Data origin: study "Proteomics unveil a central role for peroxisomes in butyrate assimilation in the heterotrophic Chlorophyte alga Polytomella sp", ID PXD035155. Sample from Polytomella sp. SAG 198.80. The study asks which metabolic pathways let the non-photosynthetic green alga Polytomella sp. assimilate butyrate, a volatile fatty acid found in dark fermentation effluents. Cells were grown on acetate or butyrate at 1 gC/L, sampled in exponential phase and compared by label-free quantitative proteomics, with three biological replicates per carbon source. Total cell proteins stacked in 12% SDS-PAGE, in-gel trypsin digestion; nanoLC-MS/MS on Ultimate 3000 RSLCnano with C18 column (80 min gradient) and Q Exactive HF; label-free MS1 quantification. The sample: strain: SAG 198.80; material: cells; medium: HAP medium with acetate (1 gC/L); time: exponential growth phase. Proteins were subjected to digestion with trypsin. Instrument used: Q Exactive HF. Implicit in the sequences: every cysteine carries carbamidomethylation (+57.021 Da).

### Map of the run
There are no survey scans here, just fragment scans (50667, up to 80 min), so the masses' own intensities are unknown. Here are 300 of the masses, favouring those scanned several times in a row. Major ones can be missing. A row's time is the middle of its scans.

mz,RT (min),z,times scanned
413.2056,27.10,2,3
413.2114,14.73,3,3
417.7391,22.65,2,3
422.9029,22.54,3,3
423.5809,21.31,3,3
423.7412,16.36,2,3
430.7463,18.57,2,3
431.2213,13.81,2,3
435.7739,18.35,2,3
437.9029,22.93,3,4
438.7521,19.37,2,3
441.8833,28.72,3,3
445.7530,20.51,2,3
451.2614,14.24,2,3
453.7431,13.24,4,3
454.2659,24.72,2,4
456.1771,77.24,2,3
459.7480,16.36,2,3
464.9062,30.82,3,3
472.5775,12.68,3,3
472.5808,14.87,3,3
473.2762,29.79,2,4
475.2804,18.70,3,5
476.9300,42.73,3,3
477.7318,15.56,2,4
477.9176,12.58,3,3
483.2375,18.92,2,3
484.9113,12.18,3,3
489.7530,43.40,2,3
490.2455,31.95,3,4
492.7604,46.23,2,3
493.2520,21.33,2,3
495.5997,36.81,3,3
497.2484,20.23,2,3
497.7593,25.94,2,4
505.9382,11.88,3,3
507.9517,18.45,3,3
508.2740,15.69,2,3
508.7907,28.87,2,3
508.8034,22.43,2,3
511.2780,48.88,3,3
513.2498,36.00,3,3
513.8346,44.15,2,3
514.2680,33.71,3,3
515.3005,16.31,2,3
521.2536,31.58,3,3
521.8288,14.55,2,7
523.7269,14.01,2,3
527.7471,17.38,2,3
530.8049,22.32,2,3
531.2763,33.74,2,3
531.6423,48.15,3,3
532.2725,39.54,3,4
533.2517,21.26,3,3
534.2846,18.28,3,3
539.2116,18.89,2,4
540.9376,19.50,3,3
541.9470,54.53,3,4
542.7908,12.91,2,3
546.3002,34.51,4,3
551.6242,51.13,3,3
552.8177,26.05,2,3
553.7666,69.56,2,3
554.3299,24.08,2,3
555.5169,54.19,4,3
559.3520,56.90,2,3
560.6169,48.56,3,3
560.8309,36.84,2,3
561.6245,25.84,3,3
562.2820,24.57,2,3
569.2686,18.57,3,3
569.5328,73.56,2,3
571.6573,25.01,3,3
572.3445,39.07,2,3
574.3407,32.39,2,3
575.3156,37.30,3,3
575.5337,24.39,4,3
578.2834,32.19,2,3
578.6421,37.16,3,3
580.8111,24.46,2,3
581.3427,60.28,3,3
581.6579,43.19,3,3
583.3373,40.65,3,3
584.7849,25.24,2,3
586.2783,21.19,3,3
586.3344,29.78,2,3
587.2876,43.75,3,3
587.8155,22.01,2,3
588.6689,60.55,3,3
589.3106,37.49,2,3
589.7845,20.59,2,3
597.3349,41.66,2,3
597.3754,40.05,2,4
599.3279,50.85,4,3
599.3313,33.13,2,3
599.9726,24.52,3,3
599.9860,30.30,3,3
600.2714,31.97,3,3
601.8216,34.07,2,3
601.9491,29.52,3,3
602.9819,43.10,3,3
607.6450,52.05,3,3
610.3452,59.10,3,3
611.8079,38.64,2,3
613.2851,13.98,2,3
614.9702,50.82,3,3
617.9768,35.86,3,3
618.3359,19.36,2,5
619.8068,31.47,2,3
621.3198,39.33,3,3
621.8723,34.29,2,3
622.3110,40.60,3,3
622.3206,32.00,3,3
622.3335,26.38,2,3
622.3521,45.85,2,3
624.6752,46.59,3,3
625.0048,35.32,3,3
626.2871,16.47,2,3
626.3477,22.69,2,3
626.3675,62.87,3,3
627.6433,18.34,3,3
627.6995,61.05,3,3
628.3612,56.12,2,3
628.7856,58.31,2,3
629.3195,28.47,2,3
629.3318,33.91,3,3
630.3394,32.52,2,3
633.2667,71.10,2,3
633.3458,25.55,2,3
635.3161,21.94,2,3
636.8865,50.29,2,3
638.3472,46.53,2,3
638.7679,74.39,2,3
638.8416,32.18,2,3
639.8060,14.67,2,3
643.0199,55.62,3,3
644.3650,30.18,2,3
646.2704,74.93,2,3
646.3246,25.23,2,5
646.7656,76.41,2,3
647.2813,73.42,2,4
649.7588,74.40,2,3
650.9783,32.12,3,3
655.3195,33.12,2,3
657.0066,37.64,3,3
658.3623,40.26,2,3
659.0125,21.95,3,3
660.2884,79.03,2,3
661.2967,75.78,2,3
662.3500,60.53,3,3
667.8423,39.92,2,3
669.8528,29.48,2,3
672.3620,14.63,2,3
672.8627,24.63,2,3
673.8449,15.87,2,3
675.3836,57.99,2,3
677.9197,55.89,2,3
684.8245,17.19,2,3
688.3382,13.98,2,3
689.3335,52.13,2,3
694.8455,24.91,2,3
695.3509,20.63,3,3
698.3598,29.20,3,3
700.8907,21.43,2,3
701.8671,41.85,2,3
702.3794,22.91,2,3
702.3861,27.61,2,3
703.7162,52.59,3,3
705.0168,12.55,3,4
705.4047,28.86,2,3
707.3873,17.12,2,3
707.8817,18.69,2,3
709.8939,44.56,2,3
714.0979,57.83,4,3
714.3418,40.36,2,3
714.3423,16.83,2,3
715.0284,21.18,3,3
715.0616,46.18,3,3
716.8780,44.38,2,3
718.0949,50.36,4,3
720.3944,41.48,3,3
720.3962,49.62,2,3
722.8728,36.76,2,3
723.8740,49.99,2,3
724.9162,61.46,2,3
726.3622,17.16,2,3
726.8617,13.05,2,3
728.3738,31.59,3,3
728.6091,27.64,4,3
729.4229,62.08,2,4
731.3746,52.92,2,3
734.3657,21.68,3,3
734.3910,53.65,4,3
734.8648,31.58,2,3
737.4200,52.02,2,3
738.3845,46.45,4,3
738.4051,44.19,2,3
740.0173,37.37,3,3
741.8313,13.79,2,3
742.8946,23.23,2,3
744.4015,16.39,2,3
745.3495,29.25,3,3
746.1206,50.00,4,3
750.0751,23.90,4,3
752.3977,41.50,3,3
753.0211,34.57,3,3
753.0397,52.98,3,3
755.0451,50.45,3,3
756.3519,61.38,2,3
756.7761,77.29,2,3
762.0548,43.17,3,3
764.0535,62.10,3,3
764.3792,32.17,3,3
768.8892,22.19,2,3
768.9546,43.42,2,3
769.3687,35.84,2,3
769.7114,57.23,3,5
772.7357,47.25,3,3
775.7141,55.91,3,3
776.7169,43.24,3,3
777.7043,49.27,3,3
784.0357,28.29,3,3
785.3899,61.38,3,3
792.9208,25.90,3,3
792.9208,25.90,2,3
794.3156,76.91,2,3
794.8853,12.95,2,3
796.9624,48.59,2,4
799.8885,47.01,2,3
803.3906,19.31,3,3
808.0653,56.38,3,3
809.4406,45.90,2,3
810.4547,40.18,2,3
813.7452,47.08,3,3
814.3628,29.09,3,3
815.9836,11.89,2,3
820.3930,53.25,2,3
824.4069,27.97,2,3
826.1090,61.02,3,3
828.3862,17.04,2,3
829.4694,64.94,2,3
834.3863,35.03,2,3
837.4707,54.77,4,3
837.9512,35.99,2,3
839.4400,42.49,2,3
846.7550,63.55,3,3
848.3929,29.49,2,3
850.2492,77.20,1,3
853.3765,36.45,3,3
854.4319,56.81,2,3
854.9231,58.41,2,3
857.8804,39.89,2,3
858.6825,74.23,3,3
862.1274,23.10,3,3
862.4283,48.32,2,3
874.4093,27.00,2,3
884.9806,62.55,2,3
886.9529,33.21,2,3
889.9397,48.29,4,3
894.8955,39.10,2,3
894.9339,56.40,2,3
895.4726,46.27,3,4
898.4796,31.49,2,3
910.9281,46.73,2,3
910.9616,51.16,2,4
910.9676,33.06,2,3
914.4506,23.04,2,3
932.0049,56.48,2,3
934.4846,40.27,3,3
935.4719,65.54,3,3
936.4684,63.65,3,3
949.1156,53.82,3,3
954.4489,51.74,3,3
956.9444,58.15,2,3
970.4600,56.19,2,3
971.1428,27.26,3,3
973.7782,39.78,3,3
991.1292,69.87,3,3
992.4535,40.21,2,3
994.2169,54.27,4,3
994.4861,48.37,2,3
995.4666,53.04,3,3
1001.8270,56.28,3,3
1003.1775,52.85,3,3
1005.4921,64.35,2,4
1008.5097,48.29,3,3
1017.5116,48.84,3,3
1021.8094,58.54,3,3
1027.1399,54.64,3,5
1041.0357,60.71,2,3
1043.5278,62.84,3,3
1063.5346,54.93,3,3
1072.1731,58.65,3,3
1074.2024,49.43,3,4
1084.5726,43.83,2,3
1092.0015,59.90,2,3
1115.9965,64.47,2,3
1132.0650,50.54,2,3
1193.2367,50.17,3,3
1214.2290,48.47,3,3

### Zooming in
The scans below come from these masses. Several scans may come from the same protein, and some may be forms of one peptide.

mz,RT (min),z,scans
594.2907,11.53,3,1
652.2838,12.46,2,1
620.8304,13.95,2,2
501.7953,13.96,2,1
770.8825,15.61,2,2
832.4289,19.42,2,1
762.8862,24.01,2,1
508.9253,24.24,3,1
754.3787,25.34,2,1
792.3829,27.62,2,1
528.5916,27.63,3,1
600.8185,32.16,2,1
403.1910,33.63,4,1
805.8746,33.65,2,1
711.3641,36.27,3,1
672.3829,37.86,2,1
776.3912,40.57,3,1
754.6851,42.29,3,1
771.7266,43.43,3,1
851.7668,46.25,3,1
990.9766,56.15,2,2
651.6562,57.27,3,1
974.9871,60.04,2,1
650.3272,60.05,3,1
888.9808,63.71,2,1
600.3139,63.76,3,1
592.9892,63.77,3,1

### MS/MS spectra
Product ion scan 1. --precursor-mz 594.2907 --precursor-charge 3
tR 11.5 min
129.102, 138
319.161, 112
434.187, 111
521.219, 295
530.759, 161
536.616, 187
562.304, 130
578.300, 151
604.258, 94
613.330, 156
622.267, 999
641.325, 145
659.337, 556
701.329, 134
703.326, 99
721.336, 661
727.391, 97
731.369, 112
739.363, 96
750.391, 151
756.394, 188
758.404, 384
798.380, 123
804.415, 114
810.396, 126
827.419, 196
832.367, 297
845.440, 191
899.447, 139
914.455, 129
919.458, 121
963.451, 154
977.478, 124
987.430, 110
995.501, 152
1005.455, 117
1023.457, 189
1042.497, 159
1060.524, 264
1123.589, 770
Sequences that fit:
1. KSNISEVSSQVTSDDGK | almost certain, 99%
Fragment annotation:
129.102, 138 y1-H2O
319.161, 112 y3
434.187, 111 y4
521.219, 295 y5
530.759, 161 ?
536.616, 187 ?
562.304, 130 ?
578.300, 151 ?
604.258, 94 y6-H2O
613.330, 156 ?
622.267, 999 y6
641.325, 145 b6-H2O
659.337, 556 b6
701.329, 134 ?
703.326, 99 y7-H2O
721.336, 661 y7
727.391, 97 ?
731.369, 112 ?
739.363, 96 ?
750.391, 151 ?
756.394, 188 ?
758.404, 384 b7
798.380, 123 ?
804.415, 114 ?
810.396, 126 ?
827.419, 196 b8-H2O
832.367, 297 y8-NH3
845.440, 191 b8
899.447, 139 ?
914.455, 129 b9-H2O
919.458, 121 ?
963.451, 154 ?
977.478, 124 ?
987.430, 110 ?
995.501, 152 ?
1005.455, 117 y10-H2O
1023.457, 189 y10
1042.497, 159 ?
1060.524, 264 b10
1123.589, 770 ?

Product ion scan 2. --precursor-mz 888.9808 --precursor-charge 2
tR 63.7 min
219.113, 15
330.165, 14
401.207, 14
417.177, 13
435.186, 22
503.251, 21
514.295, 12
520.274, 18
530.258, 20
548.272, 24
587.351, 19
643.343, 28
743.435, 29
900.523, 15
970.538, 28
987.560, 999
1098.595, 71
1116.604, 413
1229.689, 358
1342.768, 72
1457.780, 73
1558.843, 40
Sequences that fit:
1. AFTDLLEPFGVLEVAR | almost certain, 99%
Fragment annotation:
219.113, 15 b2
330.165, 14 internal-TDL
401.207, 14 ?
417.177, 13 b4-H2O
435.186, 22 b4
503.251, 21 ?
514.295, 12 ?
520.274, 18 a5
530.258, 20 b5-H2O
548.272, 24 b5
587.351, 19 y5
643.343, 28 b6-H2O
743.435, 29 y7
900.523, 15 ?
970.538, 28 y9-NH3
987.560, 999 y9
1098.595, 71 y10-H2O
1116.604, 413 y10
1229.689, 358 y11
1342.768, 72 y12
1457.780, 73 y13
1558.843, 40 y14

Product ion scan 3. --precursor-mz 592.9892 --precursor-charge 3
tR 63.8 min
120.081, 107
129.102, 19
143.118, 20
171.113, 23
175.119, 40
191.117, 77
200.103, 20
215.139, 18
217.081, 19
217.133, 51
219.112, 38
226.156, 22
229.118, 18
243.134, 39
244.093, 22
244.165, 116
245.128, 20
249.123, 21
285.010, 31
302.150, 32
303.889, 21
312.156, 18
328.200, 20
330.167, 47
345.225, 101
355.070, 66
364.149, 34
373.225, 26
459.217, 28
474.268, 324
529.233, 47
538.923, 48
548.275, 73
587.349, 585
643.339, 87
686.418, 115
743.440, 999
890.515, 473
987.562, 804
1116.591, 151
Same neutral mass as scan 2, in a different charge state and at about the same time. Recurring here: scan 2's b2, b5, y5, y7 and y9.
Sequences that fit:
1. AFTDLLEPFGVLEVAR | almost certain, 99%
Fragment annotation:
120.081, 107 imm(F)
129.102, 19 ?
143.118, 20 internal-VA-CO
171.113, 23 internal-VA
175.119, 40 y1
191.117, 77 a2
200.103, 20 ?
215.139, 18 internal-LE-CO
217.081, 19 internal-TD
217.133, 51 internal-PF-CO
219.112, 38 b2
226.156, 22 ?
229.118, 18 internal-DL
243.134, 39 internal-LE
244.093, 22 ?
244.165, 116 ?
245.128, 20 internal-PF
249.123, 21 internal-FT
285.010, 31 ?
302.150, 32 b3-H2O
303.889, 21 ?
312.156, 18 internal-TDL-H2O
328.200, 20 y3-NH3
330.167, 47 internal-TDL
345.225, 101 y3
355.070, 66 ?
364.149, 34 internal-FTD
373.225, 26 ?
459.217, 28 ?
474.268, 324 y4
529.233, 47 ?
538.923, 48 ?
548.275, 73 b5
587.349, 585 y5
643.339, 87 b6-H2O
686.418, 115 y6
743.440, 999 y7
890.515, 473 y8
987.562, 804 y9
1116.591, 151 ?

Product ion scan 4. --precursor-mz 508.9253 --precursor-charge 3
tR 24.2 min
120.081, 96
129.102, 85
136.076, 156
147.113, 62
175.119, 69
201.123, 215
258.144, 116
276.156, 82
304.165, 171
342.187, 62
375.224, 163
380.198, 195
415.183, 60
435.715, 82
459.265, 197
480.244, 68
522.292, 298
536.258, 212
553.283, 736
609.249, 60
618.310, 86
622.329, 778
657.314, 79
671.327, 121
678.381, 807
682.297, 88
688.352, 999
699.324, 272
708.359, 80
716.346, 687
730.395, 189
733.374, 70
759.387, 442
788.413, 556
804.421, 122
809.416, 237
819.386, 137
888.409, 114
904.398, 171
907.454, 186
Sequences that fit:
1. NARPNYMGVFVEK | almost certain, 99%
Fragment annotation:
120.081, 96 imm(F)
129.102, 85 y1-H2O
136.076, 156 imm(Y)
147.113, 62 y1
175.119, 69 ?
201.123, 215 ?
258.144, 116 y2-H2O
276.156, 82 y2
304.165, 171 internal-GVF
342.187, 62 b3
375.224, 163 y3
380.198, 195 ?
415.183, 60 ?
435.715, 82 ?
459.265, 197 ?
480.244, 68 ?
522.292, 298 y4
536.258, 212 b5-NH3
553.283, 736 b5
609.249, 60 ?
618.310, 86 ?
622.329, 778 ?
657.314, 79 ?
671.327, 121 ?
678.381, 807 y6
682.297, 88 ?
688.352, 999 a6
699.324, 272 b6-NH3
708.359, 80 ?
716.346, 687 b6
730.395, 189 ?
733.374, 70 ?
759.387, 442 ?
788.413, 556 ?
804.421, 122 ?
809.416, 237 y7
819.386, 137 ?
888.409, 114 ?
904.398, 171 ?
907.454, 186 ?

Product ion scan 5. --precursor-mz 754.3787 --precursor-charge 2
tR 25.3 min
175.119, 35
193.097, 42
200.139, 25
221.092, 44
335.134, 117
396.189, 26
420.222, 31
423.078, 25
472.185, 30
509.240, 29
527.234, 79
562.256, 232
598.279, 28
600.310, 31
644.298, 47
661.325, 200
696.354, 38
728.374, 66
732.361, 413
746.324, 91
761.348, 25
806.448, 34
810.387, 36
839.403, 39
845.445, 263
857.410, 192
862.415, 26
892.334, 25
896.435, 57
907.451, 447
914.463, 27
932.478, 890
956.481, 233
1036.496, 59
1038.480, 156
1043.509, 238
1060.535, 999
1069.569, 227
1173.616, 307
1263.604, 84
Sequences that fit:
1. GYNIQSLAVGNSER | almost certain, 99%
Fragment annotation:
175.119, 35 y1
193.097, 42 a2
200.139, 25 ?
221.092, 44 b2
335.134, 117 b3
396.189, 26 ?
420.222, 31 ?
423.078, 25 ?
472.185, 30 ?
509.240, 29 ?
527.234, 79 ?
562.256, 232 y5
598.279, 28 ?
600.310, 31 ?
644.298, 47 y6-NH3
661.325, 200 y6
696.354, 38 ?
728.374, 66 ?
732.361, 413 y7
746.324, 91 ?
761.348, 25 ?
806.448, 34 ?
810.387, 36 ?
839.403, 39 ?
845.445, 263 y8
857.410, 192 ?
862.415, 26 ?
892.334, 25 ?
896.435, 57 ?
907.451, 447 ?
914.463, 27 y9-H2O
932.478, 890 y9
956.481, 233 ?
1036.496, 59 ?
1038.480, 156 ?
1043.509, 238 y10-NH3
1060.535, 999 y10
1069.569, 227 ?
1173.616, 307 y11
1263.604, 84 ?

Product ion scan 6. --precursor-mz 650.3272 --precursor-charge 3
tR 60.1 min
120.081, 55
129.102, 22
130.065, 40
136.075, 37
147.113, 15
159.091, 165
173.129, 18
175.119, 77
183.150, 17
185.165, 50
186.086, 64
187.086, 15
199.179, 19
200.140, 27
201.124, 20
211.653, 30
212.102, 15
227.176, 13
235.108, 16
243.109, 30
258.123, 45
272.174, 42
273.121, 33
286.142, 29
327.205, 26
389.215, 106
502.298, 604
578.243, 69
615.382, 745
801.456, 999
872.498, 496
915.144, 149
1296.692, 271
Sequences that fit:
1. NAGATQFGSGWAWLLVDR | highly likely, 90%
Fragment annotation:
120.081, 55 imm(F)
129.102, 22 ?
130.065, 40 ?
136.075, 37 ?
147.113, 15 ?
159.091, 165 imm(W)
173.129, 18 ?
175.119, 77 y1
183.150, 17 ?
185.165, 50 ?
186.086, 64 b2
187.086, 15 ?
199.179, 19 internal-LL-CO
200.140, 27 ?
201.124, 20 ?
211.653, 30 ?
212.102, 15 ?
227.176, 13 internal-LL
235.108, 16 ?
243.109, 30 b3
258.123, 45 internal-WA
272.174, 42 ?
273.121, 33 y2-NH3
286.142, 29 ?
327.205, 26 ?
389.215, 106 y3
502.298, 604 y4
578.243, 69 ?
615.382, 745 y5
801.456, 999 y6
872.498, 496 y7
915.144, 149 ?
1296.692, 271 ?

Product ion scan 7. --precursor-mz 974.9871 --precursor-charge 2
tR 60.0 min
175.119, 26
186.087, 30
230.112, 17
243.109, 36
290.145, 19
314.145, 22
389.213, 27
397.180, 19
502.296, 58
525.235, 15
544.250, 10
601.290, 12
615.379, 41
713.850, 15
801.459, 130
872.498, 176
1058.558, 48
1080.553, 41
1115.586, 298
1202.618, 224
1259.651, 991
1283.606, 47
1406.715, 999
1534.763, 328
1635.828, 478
The same neutral mass as scan 6, at another charge and at about the same time. The peaks in common include scan 6's b2, b3, y1, y3, y4, y5, y6 and y7.
Sequences that fit:
1. NAGATQFGSGWAWLLVDR | almost certain, 99%
Fragment annotation:
175.119, 26 y1
186.087, 30 b2
230.112, 17 internal-TQ
243.109, 36 b3
290.145, 19 y2
314.145, 22 b4
389.213, 27 y3
397.180, 19 b5-H2O
502.296, 58 y4
525.235, 15 b6-H2O
544.250, 10 ?
601.290, 12 ?
615.379, 41 y5
713.850, 15 ?
801.459, 130 y6
872.498, 176 y7
1058.558, 48 y8
1080.553, 41 ?
1115.586, 298 y9
1202.618, 224 y10
1259.651, 991 y11
1283.606, 47 ?
1406.715, 999 y12
1534.763, 328 y13
1635.828, 478 y14

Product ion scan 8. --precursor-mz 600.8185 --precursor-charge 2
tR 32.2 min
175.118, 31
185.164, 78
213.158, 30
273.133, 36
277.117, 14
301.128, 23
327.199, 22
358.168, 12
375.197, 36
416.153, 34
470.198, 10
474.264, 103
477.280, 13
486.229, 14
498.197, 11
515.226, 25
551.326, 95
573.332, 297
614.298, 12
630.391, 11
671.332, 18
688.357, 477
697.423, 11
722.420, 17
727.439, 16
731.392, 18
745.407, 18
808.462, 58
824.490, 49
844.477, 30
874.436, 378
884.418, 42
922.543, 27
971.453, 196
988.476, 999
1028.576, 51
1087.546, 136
Sequences that fit:
1. LVNWDVVAER | almost certain, 99%
Fragment annotation:
175.118, 31 y1
185.164, 78 a2
213.158, 30 b2
273.133, 36 internal-NW-CO
277.117, 14 ?
301.128, 23 internal-NW
327.199, 22 b3
358.168, 12 y3-NH3
375.197, 36 y3
416.153, 34 internal-NWD
470.198, 10 ?
474.264, 103 y4
477.280, 13 ?
486.229, 14 y8-NH3++
498.197, 11 ?
515.226, 25 ?
551.326, 95 ?
573.332, 297 y5
614.298, 12 ?
630.391, 11 ?
671.332, 18 y6-NH3
688.357, 477 y6
697.423, 11 ?
722.420, 17 ?
727.439, 16 ?
731.392, 18 ?
745.407, 18 ?
808.462, 58 ?
824.490, 49 ?
844.477, 30 ?
874.436, 378 y7
884.418, 42 ?
922.543, 27 ?
971.453, 196 y8-NH3
988.476, 999 y8
1028.576, 51 ?
1087.546, 136 y9

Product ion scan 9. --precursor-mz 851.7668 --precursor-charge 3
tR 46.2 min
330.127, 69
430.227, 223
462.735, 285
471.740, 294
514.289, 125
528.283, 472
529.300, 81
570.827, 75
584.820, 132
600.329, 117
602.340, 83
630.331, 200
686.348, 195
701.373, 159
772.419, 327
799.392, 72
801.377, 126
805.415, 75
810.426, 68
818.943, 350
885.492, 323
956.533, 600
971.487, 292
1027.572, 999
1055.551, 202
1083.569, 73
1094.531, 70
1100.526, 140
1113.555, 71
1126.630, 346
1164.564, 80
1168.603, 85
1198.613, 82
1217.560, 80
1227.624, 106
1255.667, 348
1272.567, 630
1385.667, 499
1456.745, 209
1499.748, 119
Sequences that fit:
1. HIELHPSQLLLGDEGIDSFGTFK | highly likely, 90%
Fragment annotation:
330.127, 69 ?
430.227, 223 ?
462.735, 285 b8-H2O++
471.740, 294 b8++
514.289, 125 ?
528.283, 472 b9++
529.300, 81 ?
570.827, 75 ?
584.820, 132 b10++
600.329, 117 ?
602.340, 83 a5
630.331, 200 b5
686.348, 195 y6
701.373, 159 ?
772.419, 327 ?
799.392, 72 ?
801.377, 126 y7
805.415, 75 ?
810.426, 68 ?
818.943, 350 ?
885.492, 323 ?
956.533, 600 ?
971.487, 292 y9
1027.572, 999 ?
1055.551, 202 b9
1083.569, 73 ?
1094.531, 70 ?
1100.526, 140 y10
1113.555, 71 ?
1126.630, 346 ?
1164.564, 80 ?
1168.603, 85 ?
1198.613, 82 ?
1217.560, 80 ?
1227.624, 106 ?
1255.667, 348 ?
1272.567, 630 y12
1385.667, 499 y13
1456.745, 209 ?
1499.748, 119 ?

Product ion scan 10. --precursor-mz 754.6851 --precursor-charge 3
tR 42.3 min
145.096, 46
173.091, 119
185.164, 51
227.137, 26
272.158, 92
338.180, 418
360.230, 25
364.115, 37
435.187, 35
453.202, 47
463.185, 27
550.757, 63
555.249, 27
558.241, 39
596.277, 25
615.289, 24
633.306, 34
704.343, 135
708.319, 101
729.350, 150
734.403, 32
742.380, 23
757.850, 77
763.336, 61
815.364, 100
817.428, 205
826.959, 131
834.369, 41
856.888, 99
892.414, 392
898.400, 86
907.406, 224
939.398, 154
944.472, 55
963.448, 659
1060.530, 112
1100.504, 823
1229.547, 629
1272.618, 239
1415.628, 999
Sequences that fit:
1. TAVLTM(+15.99)DVWEHAYYIDYR | almost certain, 99%
Fragment annotation:
145.096, 46 a2
173.091, 119 b2
185.164, 51 ?
227.137, 26 ?
272.158, 92 b3
338.180, 418 y2
360.230, 25 ?
364.115, 37 internal-TM(+15.99)D
435.187, 35 ?
453.202, 47 y3
463.185, 27 internal-TM(+15.99)DV
550.757, 63 y8++
555.249, 27 ?
558.241, 39 ?
596.277, 25 ?
615.289, 24 ?
633.306, 34 ?
704.343, 135 ?
708.319, 101 y10++
729.350, 150 y5
734.403, 32 ?
742.380, 23 ?
757.850, 77 y11++
763.336, 61 ?
815.364, 100 y12++
817.428, 205 ?
826.959, 131 ?
834.369, 41 ?
856.888, 99 ?
892.414, 392 y6
898.400, 86 ?
907.406, 224 y14-CH4SO++
939.398, 154 y14++
944.472, 55 ?
963.448, 659 y7
1060.530, 112 ?
1100.504, 823 y8
1229.547, 629 y9
1272.618, 239 ?
1415.628, 999 y10

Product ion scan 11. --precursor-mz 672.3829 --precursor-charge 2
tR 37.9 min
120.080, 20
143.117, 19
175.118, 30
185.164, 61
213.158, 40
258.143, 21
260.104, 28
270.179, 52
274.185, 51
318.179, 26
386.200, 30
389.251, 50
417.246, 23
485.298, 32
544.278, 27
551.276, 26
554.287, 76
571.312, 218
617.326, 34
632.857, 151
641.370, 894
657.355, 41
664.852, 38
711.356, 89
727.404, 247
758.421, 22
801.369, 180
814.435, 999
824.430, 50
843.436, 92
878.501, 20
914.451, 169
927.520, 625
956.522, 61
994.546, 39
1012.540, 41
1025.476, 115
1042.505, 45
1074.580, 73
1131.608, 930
Sequences that fit:
1. LVGFISGVPAEVR | almost certain, 99%
Fragment annotation:
120.080, 20 imm(F)
143.117, 19 ?
175.118, 30 y1
185.164, 61 a2
213.158, 40 b2
258.143, 21 internal-ISG
260.104, 28 ?
270.179, 52 b3
274.185, 51 y2
318.179, 26 internal-GFI
386.200, 30 y3-NH3
389.251, 50 a4
417.246, 23 b4
485.298, 32 ?
544.278, 27 ?
551.276, 26 ?
554.287, 76 y5-NH3
571.312, 218 y5
617.326, 34 ?
632.857, 151 ?
641.370, 894 ?
657.355, 41 ?
664.852, 38 ?
711.356, 89 ?
727.404, 247 y7
758.421, 22 ?
801.369, 180 ?
814.435, 999 y8
824.430, 50 ?
843.436, 92 ?
878.501, 20 ?
914.451, 169 ?
927.520, 625 y9
956.522, 61 ?
994.546, 39 ?
1012.540, 41 ?
1025.476, 115 ?
1042.505, 45 ?
1074.580, 73 y10
1131.608, 930 y11

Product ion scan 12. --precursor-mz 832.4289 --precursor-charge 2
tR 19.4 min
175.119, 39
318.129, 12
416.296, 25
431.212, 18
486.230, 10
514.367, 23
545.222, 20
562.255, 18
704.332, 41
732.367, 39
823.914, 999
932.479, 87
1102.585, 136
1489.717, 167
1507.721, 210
Sequences that fit:
1. RGYNIQSLAVGNSER | highly likely, 90%
Fragment annotation:
175.119, 39 y1
318.129, 12 ?
416.296, 25 ?
431.212, 18 ?
486.230, 10 ?
514.367, 23 ?
545.222, 20 y5-NH3
562.255, 18 y5
704.332, 41 ?
732.367, 39 b6
823.914, 999 precursor-NH3++
932.479, 87 b8
1102.585, 136 b10
1489.717, 167 b14
1507.721, 210 y14

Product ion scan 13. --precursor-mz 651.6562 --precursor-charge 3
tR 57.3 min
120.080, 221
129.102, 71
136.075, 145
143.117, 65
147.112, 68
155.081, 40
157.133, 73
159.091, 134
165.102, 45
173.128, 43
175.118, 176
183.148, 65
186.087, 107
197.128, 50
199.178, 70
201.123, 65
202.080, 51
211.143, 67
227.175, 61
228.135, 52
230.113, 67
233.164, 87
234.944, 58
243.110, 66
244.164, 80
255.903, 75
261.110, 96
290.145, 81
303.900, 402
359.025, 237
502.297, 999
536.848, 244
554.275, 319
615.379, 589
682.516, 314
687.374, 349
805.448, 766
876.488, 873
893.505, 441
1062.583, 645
Compared with scan 6, this peptide measures about 3.99 Da heavier. The peaks in common include that scan's b2, b3, y1, y4 and y5. Shifted by that mass: scan 6's y6 to 805.448, y7 to 876.488.
Sequences that fit:
1. NAGATQFGSGWAW(+3.99)LLVDR | highly likely, 90%
Fragment annotation:
120.080, 221 imm(F)
129.102, 71 ?
136.075, 145 ?
143.117, 65 ?
147.112, 68 ?
155.081, 40 ?
157.133, 73 ?
159.091, 134 imm(W)
165.102, 45 ?
173.128, 43 ?
175.118, 176 y1
183.148, 65 ?
186.087, 107 b2
197.128, 50 ?
199.178, 70 internal-LL-CO
201.123, 65 ?
202.080, 51 internal-GSG
211.143, 67 ?
227.175, 61 internal-LL
228.135, 52 ?
230.113, 67 internal-TQ
233.164, 87 ?
234.944, 58 ?
243.110, 66 b3
244.164, 80 ?
255.903, 75 ?
261.110, 96 ?
290.145, 81 y2
303.900, 402 ?
359.025, 237 ?
502.297, 999 y4
536.848, 244 ?
554.275, 319 ?
615.379, 589 y5
682.516, 314 ?
687.374, 349 ?
805.448, 766 y6
876.488, 873 y7
893.505, 441 ?
1062.583, 645 y8

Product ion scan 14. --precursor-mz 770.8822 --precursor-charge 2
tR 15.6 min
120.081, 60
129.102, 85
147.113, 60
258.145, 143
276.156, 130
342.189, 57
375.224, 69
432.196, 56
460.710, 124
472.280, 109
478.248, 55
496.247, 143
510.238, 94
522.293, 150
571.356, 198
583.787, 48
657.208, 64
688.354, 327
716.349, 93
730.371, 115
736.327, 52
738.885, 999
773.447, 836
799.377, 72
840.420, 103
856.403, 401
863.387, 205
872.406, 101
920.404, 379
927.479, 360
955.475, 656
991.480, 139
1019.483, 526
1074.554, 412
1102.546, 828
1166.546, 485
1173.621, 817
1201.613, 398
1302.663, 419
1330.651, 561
Relative to scan 4, this peptide measures about 16.00 Da heavier. The peaks in common include that scan's b3, b6, y1, y2, y3 and y4.
Sequences that fit:
1. NARPNYM(+15.99)GVFVEK | almost certain, 99%
Fragment annotation:
120.081, 60 imm(F)
129.102, 85 y1-H2O
147.113, 60 y1
258.145, 143 y2-H2O
276.156, 130 y2
342.189, 57 b3
375.224, 69 y3
432.196, 56 b7++
460.710, 124 b8++
472.280, 109 ?
478.248, 55 ?
496.247, 143 ?
510.238, 94 b9++
522.293, 150 y4
571.356, 198 ?
583.787, 48 ?
657.208, 64 ?
688.354, 327 a6
716.349, 93 b6
730.371, 115 ?
736.327, 52 ?
738.885, 999 precursor-CH4SO++
773.447, 836 ?
799.377, 72 ?
840.420, 103 ?
856.403, 401 b8-CH4SO
863.387, 205 b7
872.406, 101 ?
920.404, 379 b8
927.479, 360 ?
955.475, 656 b9-CH4SO
991.480, 139 a9
1019.483, 526 b9
1074.554, 412 ?
1102.546, 828 b10-CH4SO
1166.546, 485 b10
1173.621, 817 ?
1201.613, 398 b11-CH4SO
1302.663, 419 ?
1330.651, 561 b12-CH4SO

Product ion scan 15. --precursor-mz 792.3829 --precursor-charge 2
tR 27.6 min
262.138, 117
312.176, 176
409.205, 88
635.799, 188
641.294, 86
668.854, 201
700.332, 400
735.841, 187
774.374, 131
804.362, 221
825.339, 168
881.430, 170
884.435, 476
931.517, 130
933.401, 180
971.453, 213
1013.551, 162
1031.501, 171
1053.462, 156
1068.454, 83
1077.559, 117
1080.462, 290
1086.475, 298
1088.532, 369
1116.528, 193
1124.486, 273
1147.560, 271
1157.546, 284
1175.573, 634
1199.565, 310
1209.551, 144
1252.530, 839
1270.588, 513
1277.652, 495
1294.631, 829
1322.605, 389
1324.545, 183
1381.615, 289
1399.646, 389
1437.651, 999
Sequences that fit:
1. LAEAIDRDFGSFDK | almost certain, 99%
Fragment annotation:
262.138, 117 y2
312.176, 176 ?
409.205, 88 y3
635.799, 188 y11++
641.294, 86 ?
668.854, 201 ?
700.332, 400 y6
735.841, 187 y13++
774.374, 131 ?
804.362, 221 ?
825.339, 168 ?
881.430, 170 ?
884.435, 476 b8
931.517, 130 ?
933.401, 180 ?
971.453, 213 y8
1013.551, 162 ?
1031.501, 171 b9
1053.462, 156 ?
1068.454, 83 y9-H2O
1077.559, 117 ?
1080.462, 290 ?
1086.475, 298 y9
1088.532, 369 b10
1116.528, 193 ?
1124.486, 273 ?
1147.560, 271 a11
1157.546, 284 b11-H2O
1175.573, 634 b11
1199.565, 310 y10
1209.551, 144 ?
1252.530, 839 ?
1270.588, 513 y11
1277.652, 495 ?
1294.631, 829 a12
1322.605, 389 b12
1324.545, 183 ?
1381.615, 289 y12-H2O
1399.646, 389 y12
1437.651, 999 b13

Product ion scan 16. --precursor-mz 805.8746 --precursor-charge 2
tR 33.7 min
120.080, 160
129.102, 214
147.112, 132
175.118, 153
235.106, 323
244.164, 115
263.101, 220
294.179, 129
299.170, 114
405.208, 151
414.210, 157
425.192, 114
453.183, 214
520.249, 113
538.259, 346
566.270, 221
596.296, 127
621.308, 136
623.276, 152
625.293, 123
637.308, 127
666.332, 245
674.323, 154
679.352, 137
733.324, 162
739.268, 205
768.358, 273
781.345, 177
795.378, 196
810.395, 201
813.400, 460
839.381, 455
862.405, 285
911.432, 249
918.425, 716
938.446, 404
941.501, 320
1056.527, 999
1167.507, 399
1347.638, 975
Sequences that fit:
1. DFGSFDKFKDEFK isolated at M+1 | almost certain, 99%
Fragment annotation:
120.080, 160 imm(F)
129.102, 214 y1-H2O
147.112, 132 y1
175.118, 153 ?
235.106, 323 a2
244.164, 115 ?
263.101, 220 b2
294.179, 129 y2
299.170, 114 ?
405.208, 151 y3-H2O
414.210, 157 ?
425.192, 114 ?
453.183, 214 ?
520.249, 113 y4-H2O
538.259, 346 y4
566.270, 221 ?
596.296, 127 ?
621.308, 136 ?
623.276, 152 ?
625.293, 123 ?
637.308, 127 y10-NH3++
666.332, 245 y5
674.323, 154 y11++
679.352, 137 ?
733.324, 162 ?
739.268, 205 ?
768.358, 273 ?
781.345, 177 ?
795.378, 196 ?
810.395, 201 ?
813.400, 460 y6
839.381, 455 ?
862.405, 285 ?
911.432, 249 ?
918.425, 716 ?
938.446, 404 ?
941.501, 320 y7
1056.527, 999 y8
1167.507, 399 ?
1347.638, 975 y11

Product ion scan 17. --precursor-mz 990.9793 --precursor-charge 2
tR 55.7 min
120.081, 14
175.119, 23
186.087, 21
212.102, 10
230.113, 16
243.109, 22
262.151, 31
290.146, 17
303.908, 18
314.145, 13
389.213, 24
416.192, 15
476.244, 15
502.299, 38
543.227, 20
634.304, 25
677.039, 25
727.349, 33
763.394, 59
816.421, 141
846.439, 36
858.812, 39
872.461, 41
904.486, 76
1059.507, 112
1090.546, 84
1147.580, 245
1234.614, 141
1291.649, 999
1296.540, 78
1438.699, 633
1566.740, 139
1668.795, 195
Relative to scan 6, this peptide measures about 31.98 Da heavier. Shared peaks include that scan's b2, b3, y1, y3 and y4. Moved by the same mass: scan 6's y7 to 904.486.
Sequences that fit:
1. NAGATQFGSGWAW(+31.99)LLVDR | highly likely, 85%
2. another sequence or form | less likely, 15%
Fragment annotation:
120.081, 14 imm(F)
175.119, 23 y1
186.087, 21 b2
212.102, 10 internal-TQ-H2O
230.113, 16 internal-TQ
243.109, 22 b3
262.151, 31 ?
290.146, 17 y2
303.908, 18 ?
314.145, 13 b4
389.213, 24 y3
416.192, 15 ?
476.244, 15 ?
502.299, 38 y4
543.227, 20 ?
634.304, 25 ?
677.039, 25 ?
727.349, 33 ?
763.394, 59 ?
816.421, 141 y6-NH3
846.439, 36 ?
858.812, 39 ?
872.461, 41 ?
904.486, 76 y7
1059.507, 112 ?
1090.546, 84 y8
1147.580, 245 y9
1234.614, 141 y10
1291.649, 999 y11
1296.540, 78 ?
1438.699, 633 y12
1566.740, 139 y13
1668.795, 195 ?

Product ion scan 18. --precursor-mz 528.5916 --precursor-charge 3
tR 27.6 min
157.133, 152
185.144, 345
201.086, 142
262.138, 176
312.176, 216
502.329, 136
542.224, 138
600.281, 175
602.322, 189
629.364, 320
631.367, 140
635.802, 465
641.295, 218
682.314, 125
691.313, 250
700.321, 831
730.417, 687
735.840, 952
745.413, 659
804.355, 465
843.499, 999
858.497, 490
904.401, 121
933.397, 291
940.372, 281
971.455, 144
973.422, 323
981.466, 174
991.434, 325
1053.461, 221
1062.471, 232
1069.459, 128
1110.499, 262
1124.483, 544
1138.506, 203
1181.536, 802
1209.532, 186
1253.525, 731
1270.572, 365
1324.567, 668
Same neutral mass as scan 15, at another charge and at about the same time. Shared peaks include that scan's y2, y6, y8, y11++ and y13++.
Sequences that fit:
1. LAEAIDRDFGSFDK | highly likely, 90%
Fragment annotation:
157.133, 152 a2
185.144, 345 ?
201.086, 142 ?
262.138, 176 y2
312.176, 216 ?
502.329, 136 ?
542.224, 138 ?
600.281, 175 y10++
602.322, 189 ?
629.364, 320 ?
631.367, 140 ?
635.802, 465 y11++
641.295, 218 ?
682.314, 125 y6-H2O
691.313, 250 y12-H2O++
700.321, 831 y6
730.417, 687 ?
735.840, 952 y13++
745.413, 659 ?
804.355, 465 ?
843.499, 999 ?
858.497, 490 ?
904.401, 121 ?
933.397, 291 ?
940.372, 281 ?
971.455, 144 y8
973.422, 323 ?
981.466, 174 ?
991.434, 325 ?
1053.461, 221 ?
1062.471, 232 ?
1069.459, 128 y9-NH3
1110.499, 262 ?
1124.483, 544 ?
1138.506, 203 ?
1181.536, 802 y10-H2O
1209.532, 186 ?
1253.525, 731 ?
1270.572, 365 ?
1324.567, 668 ?

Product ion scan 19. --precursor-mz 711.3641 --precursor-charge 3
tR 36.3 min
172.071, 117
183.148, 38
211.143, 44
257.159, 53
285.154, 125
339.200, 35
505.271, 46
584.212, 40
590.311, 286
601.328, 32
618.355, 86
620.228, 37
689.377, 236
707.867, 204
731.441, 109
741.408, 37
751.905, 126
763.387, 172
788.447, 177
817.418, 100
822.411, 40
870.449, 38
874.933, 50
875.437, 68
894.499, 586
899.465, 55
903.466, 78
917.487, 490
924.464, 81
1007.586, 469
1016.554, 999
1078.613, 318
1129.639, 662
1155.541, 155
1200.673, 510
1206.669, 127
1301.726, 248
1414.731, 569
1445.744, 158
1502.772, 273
Sequences that fit:
1. GNIVDMGGSTAIVEVVGKEEK | almost certain, 99%
Fragment annotation:
172.071, 117 b2
183.148, 38 ?
211.143, 44 ?
257.159, 53 a3
285.154, 125 b3
339.200, 35 ?
505.271, 46 ?
584.212, 40 ?
590.311, 286 y5
601.328, 32 ?
618.355, 86 ?
620.228, 37 ?
689.377, 236 y6
707.867, 204 ?
731.441, 109 ?
741.408, 37 ?
751.905, 126 y15++
763.387, 172 ?
788.447, 177 y7
817.418, 100 y16++
822.411, 40 ?
870.449, 38 ?
874.933, 50 y17++
875.437, 68 y17++ 13C
894.499, 586 ?
899.465, 55 ?
903.466, 78 ?
917.487, 490 y8
924.464, 81 y18++
1007.586, 469 ?
1016.554, 999 y9
1078.613, 318 ?
1129.639, 662 y10
1155.541, 155 ?
1200.673, 510 y11
1206.669, 127 ?
1301.726, 248 y12
1414.731, 569 ?
1445.744, 158 ?
1502.772, 273 ?

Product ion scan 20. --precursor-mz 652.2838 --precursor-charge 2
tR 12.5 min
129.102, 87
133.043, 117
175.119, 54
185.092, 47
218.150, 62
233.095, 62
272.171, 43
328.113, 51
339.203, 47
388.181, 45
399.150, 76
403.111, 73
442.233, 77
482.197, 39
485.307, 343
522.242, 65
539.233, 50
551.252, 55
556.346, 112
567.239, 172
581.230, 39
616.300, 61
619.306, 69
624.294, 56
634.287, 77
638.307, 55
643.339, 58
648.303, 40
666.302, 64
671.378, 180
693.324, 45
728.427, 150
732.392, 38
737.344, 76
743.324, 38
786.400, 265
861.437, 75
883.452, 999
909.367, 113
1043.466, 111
Sequences that fit:
1. EMCPDDAPAVAK | almost certain, 99%
Fragment annotation:
129.102, 87 y1-H2O
133.043, 117 imm(C(cam))
175.119, 54 ?
185.092, 47 ?
218.150, 62 y2
233.095, 62 a2
272.171, 43 ?
328.113, 51 internal-PDD
339.203, 47 internal-APAV
388.181, 45 ?
399.150, 76 internal-PDDA
403.111, 73 b3-H2O
442.233, 77 y9++
482.197, 39 ?
485.307, 343 y5
522.242, 65 y10++
539.233, 50 ?
551.252, 55 ?
556.346, 112 y6
567.239, 172 internal-PDDAPA
581.230, 39 ?
616.300, 61 ?
619.306, 69 ?
624.294, 56 ?
634.287, 77 ?
638.307, 55 ?
643.339, 58 ?
648.303, 40 ?
666.302, 64 ?
671.378, 180 y7
693.324, 45 ?
728.427, 150 ?
732.392, 38 ?
737.344, 76 ?
743.324, 38 ?
786.400, 265 y8
861.437, 75 ?
883.452, 999 y9
909.367, 113 ?
1043.466, 111 ?

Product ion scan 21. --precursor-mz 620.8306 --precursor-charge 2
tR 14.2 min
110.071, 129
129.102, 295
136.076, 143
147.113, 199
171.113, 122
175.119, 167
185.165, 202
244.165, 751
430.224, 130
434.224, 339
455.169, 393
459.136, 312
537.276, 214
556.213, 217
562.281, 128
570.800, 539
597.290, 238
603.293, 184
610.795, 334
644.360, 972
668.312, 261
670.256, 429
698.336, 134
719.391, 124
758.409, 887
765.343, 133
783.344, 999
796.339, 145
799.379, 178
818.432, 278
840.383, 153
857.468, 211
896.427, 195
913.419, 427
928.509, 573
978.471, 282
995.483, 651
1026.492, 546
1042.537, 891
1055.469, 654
Sequences that fit:
1. TPNAVNPITEGK | almost certain, 99%
Fragment annotation:
110.071, 129 ?
129.102, 295 y1-H2O
136.076, 143 ?
147.113, 199 y1
171.113, 122 a2
175.119, 167 ?
185.165, 202 ?
244.165, 751 ?
430.224, 130 ?
434.224, 339 y4
455.169, 393 ?
459.136, 312 ?
537.276, 214 ?
556.213, 217 ?
562.281, 128 ?
570.800, 539 ?
597.290, 238 b6
603.293, 184 ?
610.795, 334 ?
644.360, 972 y6
668.312, 261 ?
670.256, 429 ?
698.336, 134 ?
719.391, 124 ?
758.409, 887 y7
765.343, 133 ?
783.344, 999 ?
796.339, 145 ?
799.379, 178 ?
818.432, 278 ?
840.383, 153 ?
857.468, 211 y8
896.427, 195 ?
913.419, 427 ?
928.509, 573 y9
978.471, 282 ?
995.483, 651 ?
1026.492, 546 ?
1042.537, 891 y10
1055.469, 654 ?

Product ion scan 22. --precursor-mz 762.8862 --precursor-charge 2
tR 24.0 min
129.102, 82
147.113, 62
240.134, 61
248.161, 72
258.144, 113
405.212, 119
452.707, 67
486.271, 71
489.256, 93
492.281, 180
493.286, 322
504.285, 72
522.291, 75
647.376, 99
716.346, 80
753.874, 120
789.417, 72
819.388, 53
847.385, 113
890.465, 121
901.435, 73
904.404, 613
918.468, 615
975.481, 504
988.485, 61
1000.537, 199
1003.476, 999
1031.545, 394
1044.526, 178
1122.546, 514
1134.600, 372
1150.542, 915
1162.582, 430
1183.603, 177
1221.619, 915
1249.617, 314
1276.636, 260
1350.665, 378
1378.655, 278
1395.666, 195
Same neutral mass as scan 4, in a different charge state and at about the same time. Shared peaks include that scan's b6, y1 and y4.
Sequences that fit:
1. NARPNYMGVFVEK | almost certain, 99%
Fragment annotation:
129.102, 82 y1-H2O
147.113, 62 y1
240.134, 61 ?
248.161, 72 ?
258.144, 113 y2-H2O
405.212, 119 y7++
452.707, 67 b8++
486.271, 71 ?
489.256, 93 ?
492.281, 180 ?
493.286, 322 ?
504.285, 72 y4-H2O
522.291, 75 y4
647.376, 99 ?
716.346, 80 b6
753.874, 120 precursor-H2O++
789.417, 72 ?
819.388, 53 a7
847.385, 113 b7
890.465, 121 ?
901.435, 73 ?
904.404, 613 b8
918.468, 615 ?
975.481, 504 a9
988.485, 61 ?
1000.537, 199 ?
1003.476, 999 b9
1031.545, 394 ?
1044.526, 178 ?
1122.546, 514 a10
1134.600, 372 ?
1150.542, 915 b10
1162.582, 430 ?
1183.603, 177 ?
1221.619, 915 a11
1249.617, 314 b11
1276.636, 260 ?
1350.665, 378 a12
1378.655, 278 b12
1395.666, 195 ?

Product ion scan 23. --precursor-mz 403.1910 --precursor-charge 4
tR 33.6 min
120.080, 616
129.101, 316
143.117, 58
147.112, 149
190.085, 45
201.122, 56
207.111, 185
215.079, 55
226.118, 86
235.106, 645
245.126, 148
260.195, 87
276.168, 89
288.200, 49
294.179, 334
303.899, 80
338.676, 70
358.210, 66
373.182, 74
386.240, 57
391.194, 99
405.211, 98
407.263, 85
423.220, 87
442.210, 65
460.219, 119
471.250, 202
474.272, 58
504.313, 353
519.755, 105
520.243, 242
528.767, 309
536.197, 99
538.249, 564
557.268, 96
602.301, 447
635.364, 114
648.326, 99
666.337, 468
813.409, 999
Sequences that fit:
1. DFGSFDKFKDEFK | almost certain, 99%
Fragment annotation:
120.080, 616 imm(F)
129.101, 316 y1-H2O
143.117, 58 ?
147.112, 149 y1
190.085, 45 ?
201.122, 56 ?
207.111, 185 ?
215.079, 55 ?
226.118, 86 ?
235.106, 645 a2
245.126, 148 ?
260.195, 87 ?
276.168, 89 y2-H2O
288.200, 49 ?
294.179, 334 y2
303.899, 80 ?
338.676, 70 ?
358.210, 66 ?
373.182, 74 ?
386.240, 57 ?
391.194, 99 internal-FDK
405.211, 98 y3-H2O
407.263, 85 ?
423.220, 87 y3
442.210, 65 ?
460.219, 119 ?
471.250, 202 y7++
474.272, 58 ?
504.313, 353 ?
519.755, 105 ?
520.243, 242 ?
528.767, 309 y8++
536.197, 99 ?
538.249, 564 y4
557.268, 96 ?
602.301, 447 y9++
635.364, 114 ?
648.326, 99 y5-H2O
666.337, 468 y5
813.409, 999 y6

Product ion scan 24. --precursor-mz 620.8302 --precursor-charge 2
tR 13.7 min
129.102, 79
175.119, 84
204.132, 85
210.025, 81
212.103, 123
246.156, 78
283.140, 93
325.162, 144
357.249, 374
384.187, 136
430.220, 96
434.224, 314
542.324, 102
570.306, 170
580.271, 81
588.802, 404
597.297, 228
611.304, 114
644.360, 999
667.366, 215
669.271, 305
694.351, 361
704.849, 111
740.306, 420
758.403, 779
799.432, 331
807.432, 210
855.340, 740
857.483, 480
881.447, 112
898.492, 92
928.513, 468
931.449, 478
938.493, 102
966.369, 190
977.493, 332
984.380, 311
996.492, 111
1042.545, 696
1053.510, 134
Same precursor as scan 21. The peaks in common include scan 21's b6, y4, y6, y7, y9 and y10.
Sequences that fit:
1. TPNAVNPITEGK | almost certain, 99%
Fragment annotation:
129.102, 79 y1-H2O
175.119, 84 ?
204.132, 85 y2
210.025, 81 ?
212.103, 123 internal-PN
246.156, 78 ?
283.140, 93 internal-PNA
325.162, 144 ?
357.249, 374 ?
384.187, 136 b4
430.220, 96 ?
434.224, 314 y4
542.324, 102 ?
570.306, 170 y11++
580.271, 81 b6-NH3
588.802, 404 ?
597.297, 228 b6
611.304, 114 ?
644.360, 999 y6
667.366, 215 ?
669.271, 305 ?
694.351, 361 b7
704.849, 111 ?
740.306, 420 ?
758.403, 779 y7
799.432, 331 ?
807.432, 210 b8
855.340, 740 ?
857.483, 480 ?
881.447, 112 ?
898.492, 92 ?
928.513, 468 y9
931.449, 478 ?
938.493, 102 ?
966.369, 190 ?
977.493, 332 ?
984.380, 311 ?
996.492, 111 ?
1042.545, 696 y10
1053.510, 134 ?

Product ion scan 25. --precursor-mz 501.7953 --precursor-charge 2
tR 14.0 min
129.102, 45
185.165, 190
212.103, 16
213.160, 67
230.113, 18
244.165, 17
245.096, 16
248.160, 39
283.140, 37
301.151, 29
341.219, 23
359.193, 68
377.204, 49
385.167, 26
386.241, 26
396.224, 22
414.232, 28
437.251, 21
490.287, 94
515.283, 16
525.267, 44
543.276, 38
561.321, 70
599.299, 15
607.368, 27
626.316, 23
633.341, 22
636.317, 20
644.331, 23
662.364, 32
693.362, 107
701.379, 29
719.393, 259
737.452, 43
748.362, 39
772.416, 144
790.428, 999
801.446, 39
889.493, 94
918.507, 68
Sequences that fit:
1. LVAGTALETK | almost certain, 99%
Fragment annotation:
129.102, 45 y1-H2O
185.165, 190 a2
212.103, 16 internal-AGT-H2O
213.160, 67 b2
230.113, 18 internal-AGT
244.165, 17 ?
245.096, 16 ?
248.160, 39 y2
283.140, 37 ?
301.151, 29 internal-AGTA
341.219, 23 b4
359.193, 68 y3-H2O
377.204, 49 y3
385.167, 26 ?
386.241, 26 ?
396.224, 22 ?
414.232, 28 ?
437.251, 21 ?
490.287, 94 y4
515.283, 16 ?
525.267, 44 ?
543.276, 38 ?
561.321, 70 y5
599.299, 15 ?
607.368, 27 ?
626.316, 23 ?
633.341, 22 ?
636.317, 20 ?
644.331, 23 ?
662.364, 32 y6
693.362, 107 ?
701.379, 29 y7-H2O
719.393, 259 y7
737.452, 43 ?
748.362, 39 ?
772.416, 144 y8-H2O
790.428, 999 y8
801.446, 39 ?
889.493, 94 y9
918.507, 68 ?

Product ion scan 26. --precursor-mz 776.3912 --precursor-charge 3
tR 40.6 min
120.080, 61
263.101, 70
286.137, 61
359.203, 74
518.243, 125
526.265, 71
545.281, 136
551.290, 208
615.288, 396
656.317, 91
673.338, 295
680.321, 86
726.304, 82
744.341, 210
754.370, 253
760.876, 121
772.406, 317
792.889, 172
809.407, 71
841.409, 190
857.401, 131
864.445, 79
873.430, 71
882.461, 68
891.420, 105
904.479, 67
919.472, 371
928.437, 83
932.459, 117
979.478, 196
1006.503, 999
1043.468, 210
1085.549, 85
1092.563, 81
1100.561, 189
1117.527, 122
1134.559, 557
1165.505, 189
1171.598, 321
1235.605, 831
Sequences that fit:
1. AAFDLKPPPYALDALEPHM(+15.99)SK | highly likely, 90%
Fragment annotation:
120.080, 61 imm(F)
263.101, 70 ?
286.137, 61 ?
359.203, 74 ?
518.243, 125 y4
526.265, 71 internal-PPPYA
545.281, 136 ?
551.290, 208 y5-CH4SO
615.288, 396 y5
656.317, 91 ?
673.338, 295 ?
680.321, 86 ?
726.304, 82 y6-H2O
744.341, 210 y6
754.370, 253 ?
760.876, 121 ?
772.406, 317 ?
792.889, 172 y14++
809.407, 71 y15-CH4SO++
841.409, 190 y15++
857.401, 131 y7
864.445, 79 y8-CH4SO
873.430, 71 ?
882.461, 68 ?
891.420, 105 ?
904.479, 67 ?
919.472, 371 ?
928.437, 83 y8
932.459, 117 ?
979.478, 196 y9-CH4SO
1006.503, 999 ?
1043.468, 210 y9
1085.549, 85 ?
1092.563, 81 y10-CH4SO
1100.561, 189 b10
1117.527, 122 ?
1134.559, 557 ?
1165.505, 189 ?
1171.598, 321 b11
1235.605, 831 ?

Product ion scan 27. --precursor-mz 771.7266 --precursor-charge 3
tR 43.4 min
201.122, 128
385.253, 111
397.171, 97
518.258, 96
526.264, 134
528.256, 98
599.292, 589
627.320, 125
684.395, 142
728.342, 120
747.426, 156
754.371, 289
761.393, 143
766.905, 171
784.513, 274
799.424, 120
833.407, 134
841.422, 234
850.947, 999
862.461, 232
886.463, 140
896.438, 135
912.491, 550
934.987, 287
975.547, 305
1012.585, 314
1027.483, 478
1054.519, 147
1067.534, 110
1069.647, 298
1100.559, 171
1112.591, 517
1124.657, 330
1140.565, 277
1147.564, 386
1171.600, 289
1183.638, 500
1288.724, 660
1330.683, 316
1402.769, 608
Sequences that fit:
1. AAFDLKPPPYALDALEPHMSK isolated at M+2 | highly likely, 90%
Fragment annotation:
201.122, 128 ?
385.253, 111 ?
397.171, 97 ?
518.258, 96 b5
526.264, 134 internal-PPPYA
528.256, 98 ?
599.292, 589 y5
627.320, 125 ?
684.395, 142 ?
728.342, 120 y6
747.426, 156 ?
754.371, 289 ?
761.393, 143 ?
766.905, 171 ?
784.513, 274 ?
799.424, 120 ?
833.407, 134 y15++
841.422, 234 y7
850.947, 999 ?
862.461, 232 ?
886.463, 140 ?
896.438, 135 ?
912.491, 550 ?
934.987, 287 ?
975.547, 305 ?
1012.585, 314 ?
1027.483, 478 y9
1054.519, 147 ?
1067.534, 110 ?
1069.647, 298 ?
1100.559, 171 b10
1112.591, 517 ?
1124.657, 330 ?
1140.565, 277 y10
1147.564, 386 ?
1171.600, 289 b11
1183.638, 500 ?
1288.724, 660 ?
1330.683, 316 ?
1402.769, 608 ?

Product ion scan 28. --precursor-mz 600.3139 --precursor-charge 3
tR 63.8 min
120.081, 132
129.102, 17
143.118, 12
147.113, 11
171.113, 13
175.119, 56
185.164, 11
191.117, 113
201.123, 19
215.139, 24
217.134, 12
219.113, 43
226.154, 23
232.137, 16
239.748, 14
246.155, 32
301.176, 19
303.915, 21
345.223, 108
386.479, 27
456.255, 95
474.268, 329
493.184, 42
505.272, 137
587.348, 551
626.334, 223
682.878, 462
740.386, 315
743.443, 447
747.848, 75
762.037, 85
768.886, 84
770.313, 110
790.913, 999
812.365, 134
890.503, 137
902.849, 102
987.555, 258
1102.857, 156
Compared with scan 2, the neutral mass is about 21.97 Da heavier. Shared peaks include scan 2's b2, y5, y7 and y9.
Sequences that fit:
1. AFTDLLEPFGVLEVAR plus a sodium ion in place of a proton (+21.982 Da), site not determined | highly likely, 90%
Fragment annotation:
120.081, 132 imm(F)
129.102, 17 ?
143.118, 12 internal-VA-CO
147.113, 11 ?
171.113, 13 internal-VA
175.119, 56 y1
185.164, 11 ?
191.117, 113 a2
201.123, 19 ?
215.139, 24 ?
217.134, 12 ?
219.113, 43 b2
226.154, 23 ?
232.137, 16 ?
239.748, 14 ?
246.155, 32 y2
301.176, 19 ?
303.915, 21 ?
345.223, 108 y3
386.479, 27 ?
456.255, 95 y4-H2O
474.268, 329 y4
493.184, 42 ?
505.272, 137 ?
587.348, 551 y5
626.334, 223 y11++
682.878, 462 y12++
740.386, 315 y13++
743.443, 447 y7
747.848, 75 ?
762.037, 85 ?
768.886, 84 ?
770.313, 110 ?
790.913, 999 y14++
812.365, 134 b7
890.503, 137 y8
902.849, 102 ?
987.555, 258 y9
1102.857, 156 ?

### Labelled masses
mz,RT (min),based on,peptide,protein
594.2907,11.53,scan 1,KSNISEVSSQVTSDDGK,Large ribosomal subunit protein bL9c (A0A7S0V342)
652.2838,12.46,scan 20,EMCPDDAPAVAK,Glycylpeptide N-tetradecanoyltransferase (A0A7S0VEK5)
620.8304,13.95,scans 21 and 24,TPNAVNPITEGK,Superoxide dismutase (A0A7S0YJF9)
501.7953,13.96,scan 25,LVAGTALETK,Superoxide dismutase (A0A7S0YJF9)
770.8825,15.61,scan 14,NARPNYM(+15.99)GVFVEK,Superoxide dismutase (A0A7S0YJF9)
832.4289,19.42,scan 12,RGYNIQSLAVGNSER,Acetolactate synthase small subunit (A6XGU4)
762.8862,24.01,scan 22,NARPNYMGVFVEK,Superoxide dismutase (A0A7S0YJF9)
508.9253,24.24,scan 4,NARPNYMGVFVEK,Superoxide dismutase (A0A7S0YJF9)
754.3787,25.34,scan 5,GYNIQSLAVGNSER,Acetolactate synthase small subunit (A6XGU4)
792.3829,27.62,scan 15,LAEAIDRDFGSFDK,Superoxide dismutase (A0A7S0YJF9)
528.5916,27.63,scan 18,LAEAIDRDFGSFDK,Superoxide dismutase (A0A7S0YJF9)
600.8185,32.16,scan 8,LVNWDVVAER,Superoxide dismutase (A0A7S0YJF9)
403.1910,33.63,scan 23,DFGSFDKFKDEFK,Superoxide dismutase (A0A7S0YJF9)
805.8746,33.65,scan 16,DFGSFDKFKDEFK isolated at M+1,Superoxide dismutase (A0A7S0YJF9)
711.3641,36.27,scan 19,GNIVDMGGSTAIVEVVGKEEK,Acetolactate synthase small subunit (A6XGU4)
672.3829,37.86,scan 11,LVGFISGVPAEVR,Glycylpeptide N-tetradecanoyltransferase (A0A7S0VEK5)
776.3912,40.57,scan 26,AAFDLKPPPYALDALEPHM(+15.99)SK,Superoxide dismutase (A0A7S0YJF9)
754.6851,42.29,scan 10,TAVLTM(+15.99)DVWEHAYYIDYR,Superoxide dismutase (A0A7S0YJF9)
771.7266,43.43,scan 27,AAFDLKPPPYALDALEPHMSK isolated at M+2,Superoxide dismutase (A0A7S0YJF9)
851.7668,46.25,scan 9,HIELHPSQLLLGDEGIDSFGTFK,Large ribosomal subunit protein bL9c (A0A7S0V342)
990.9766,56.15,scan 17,NAGATQFGSGWAW(+31.99)LLVDR,Superoxide dismutase (A0A7S0YJF9)
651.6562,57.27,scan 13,NAGATQFGSGWAW(+3.99)LLVDR,Superoxide dismutase (A0A7S0YJF9)
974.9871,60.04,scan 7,NAGATQFGSGWAWLLVDR,Superoxide dismutase (A0A7S0YJF9)
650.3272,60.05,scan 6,NAGATQFGSGWAWLLVDR,Superoxide dismutase (A0A7S0YJF9)
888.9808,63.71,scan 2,AFTDLLEPFGVLEVAR,Acetolactate synthase small subunit (A6XGU4)
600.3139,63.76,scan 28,AFTDLLEPFGVLEVAR + a sodium ion in place of a proton (+21.982 Da) (site open),Acetolactate synthase small subunit (A6XGU4)
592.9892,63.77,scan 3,AFTDLLEPFGVLEVAR,Acetolactate synthase small subunit (A6XGU4)

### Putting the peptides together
- Scans 1 and 9: 2 peptides of Large ribosomal subunit protein bL9c (PPAR00522_LOCUS12098, A0A7S0V342, Polytomella parva). These scans cover residues 67-83 and 196-218 of its 262 residues.
- Scans 2, 3, 5, 12, 19 and 28: 4 peptides of Acetolactate synthase small subunit (A6XGU4, Polytomella parva). These scans cover residues 10-24, 94-114 and 117-132 of its 158 residues.
- Scans 4, 6, 7, 8, 10, 13, 14, 15, 16, 17, 18, 21, 22, 23, 24, 25, 26 and 27: 9 peptides of Superoxide dismutase (PPAR00522_LOCUS9957, A0A7S0YJF9, Polytomella parva). These scans cover residues 37-57, 78-87, 134-171 and 180-232 of its 238 residues.
- Scans 11 and 20: 2 peptides of Glycylpeptide N-tetradecanoyltransferase (PPAR00522_LOCUS17394, A0A7S0VEK5, Polytomella parva). These scans cover residues 128-140 and 246-257 of its 434 residues.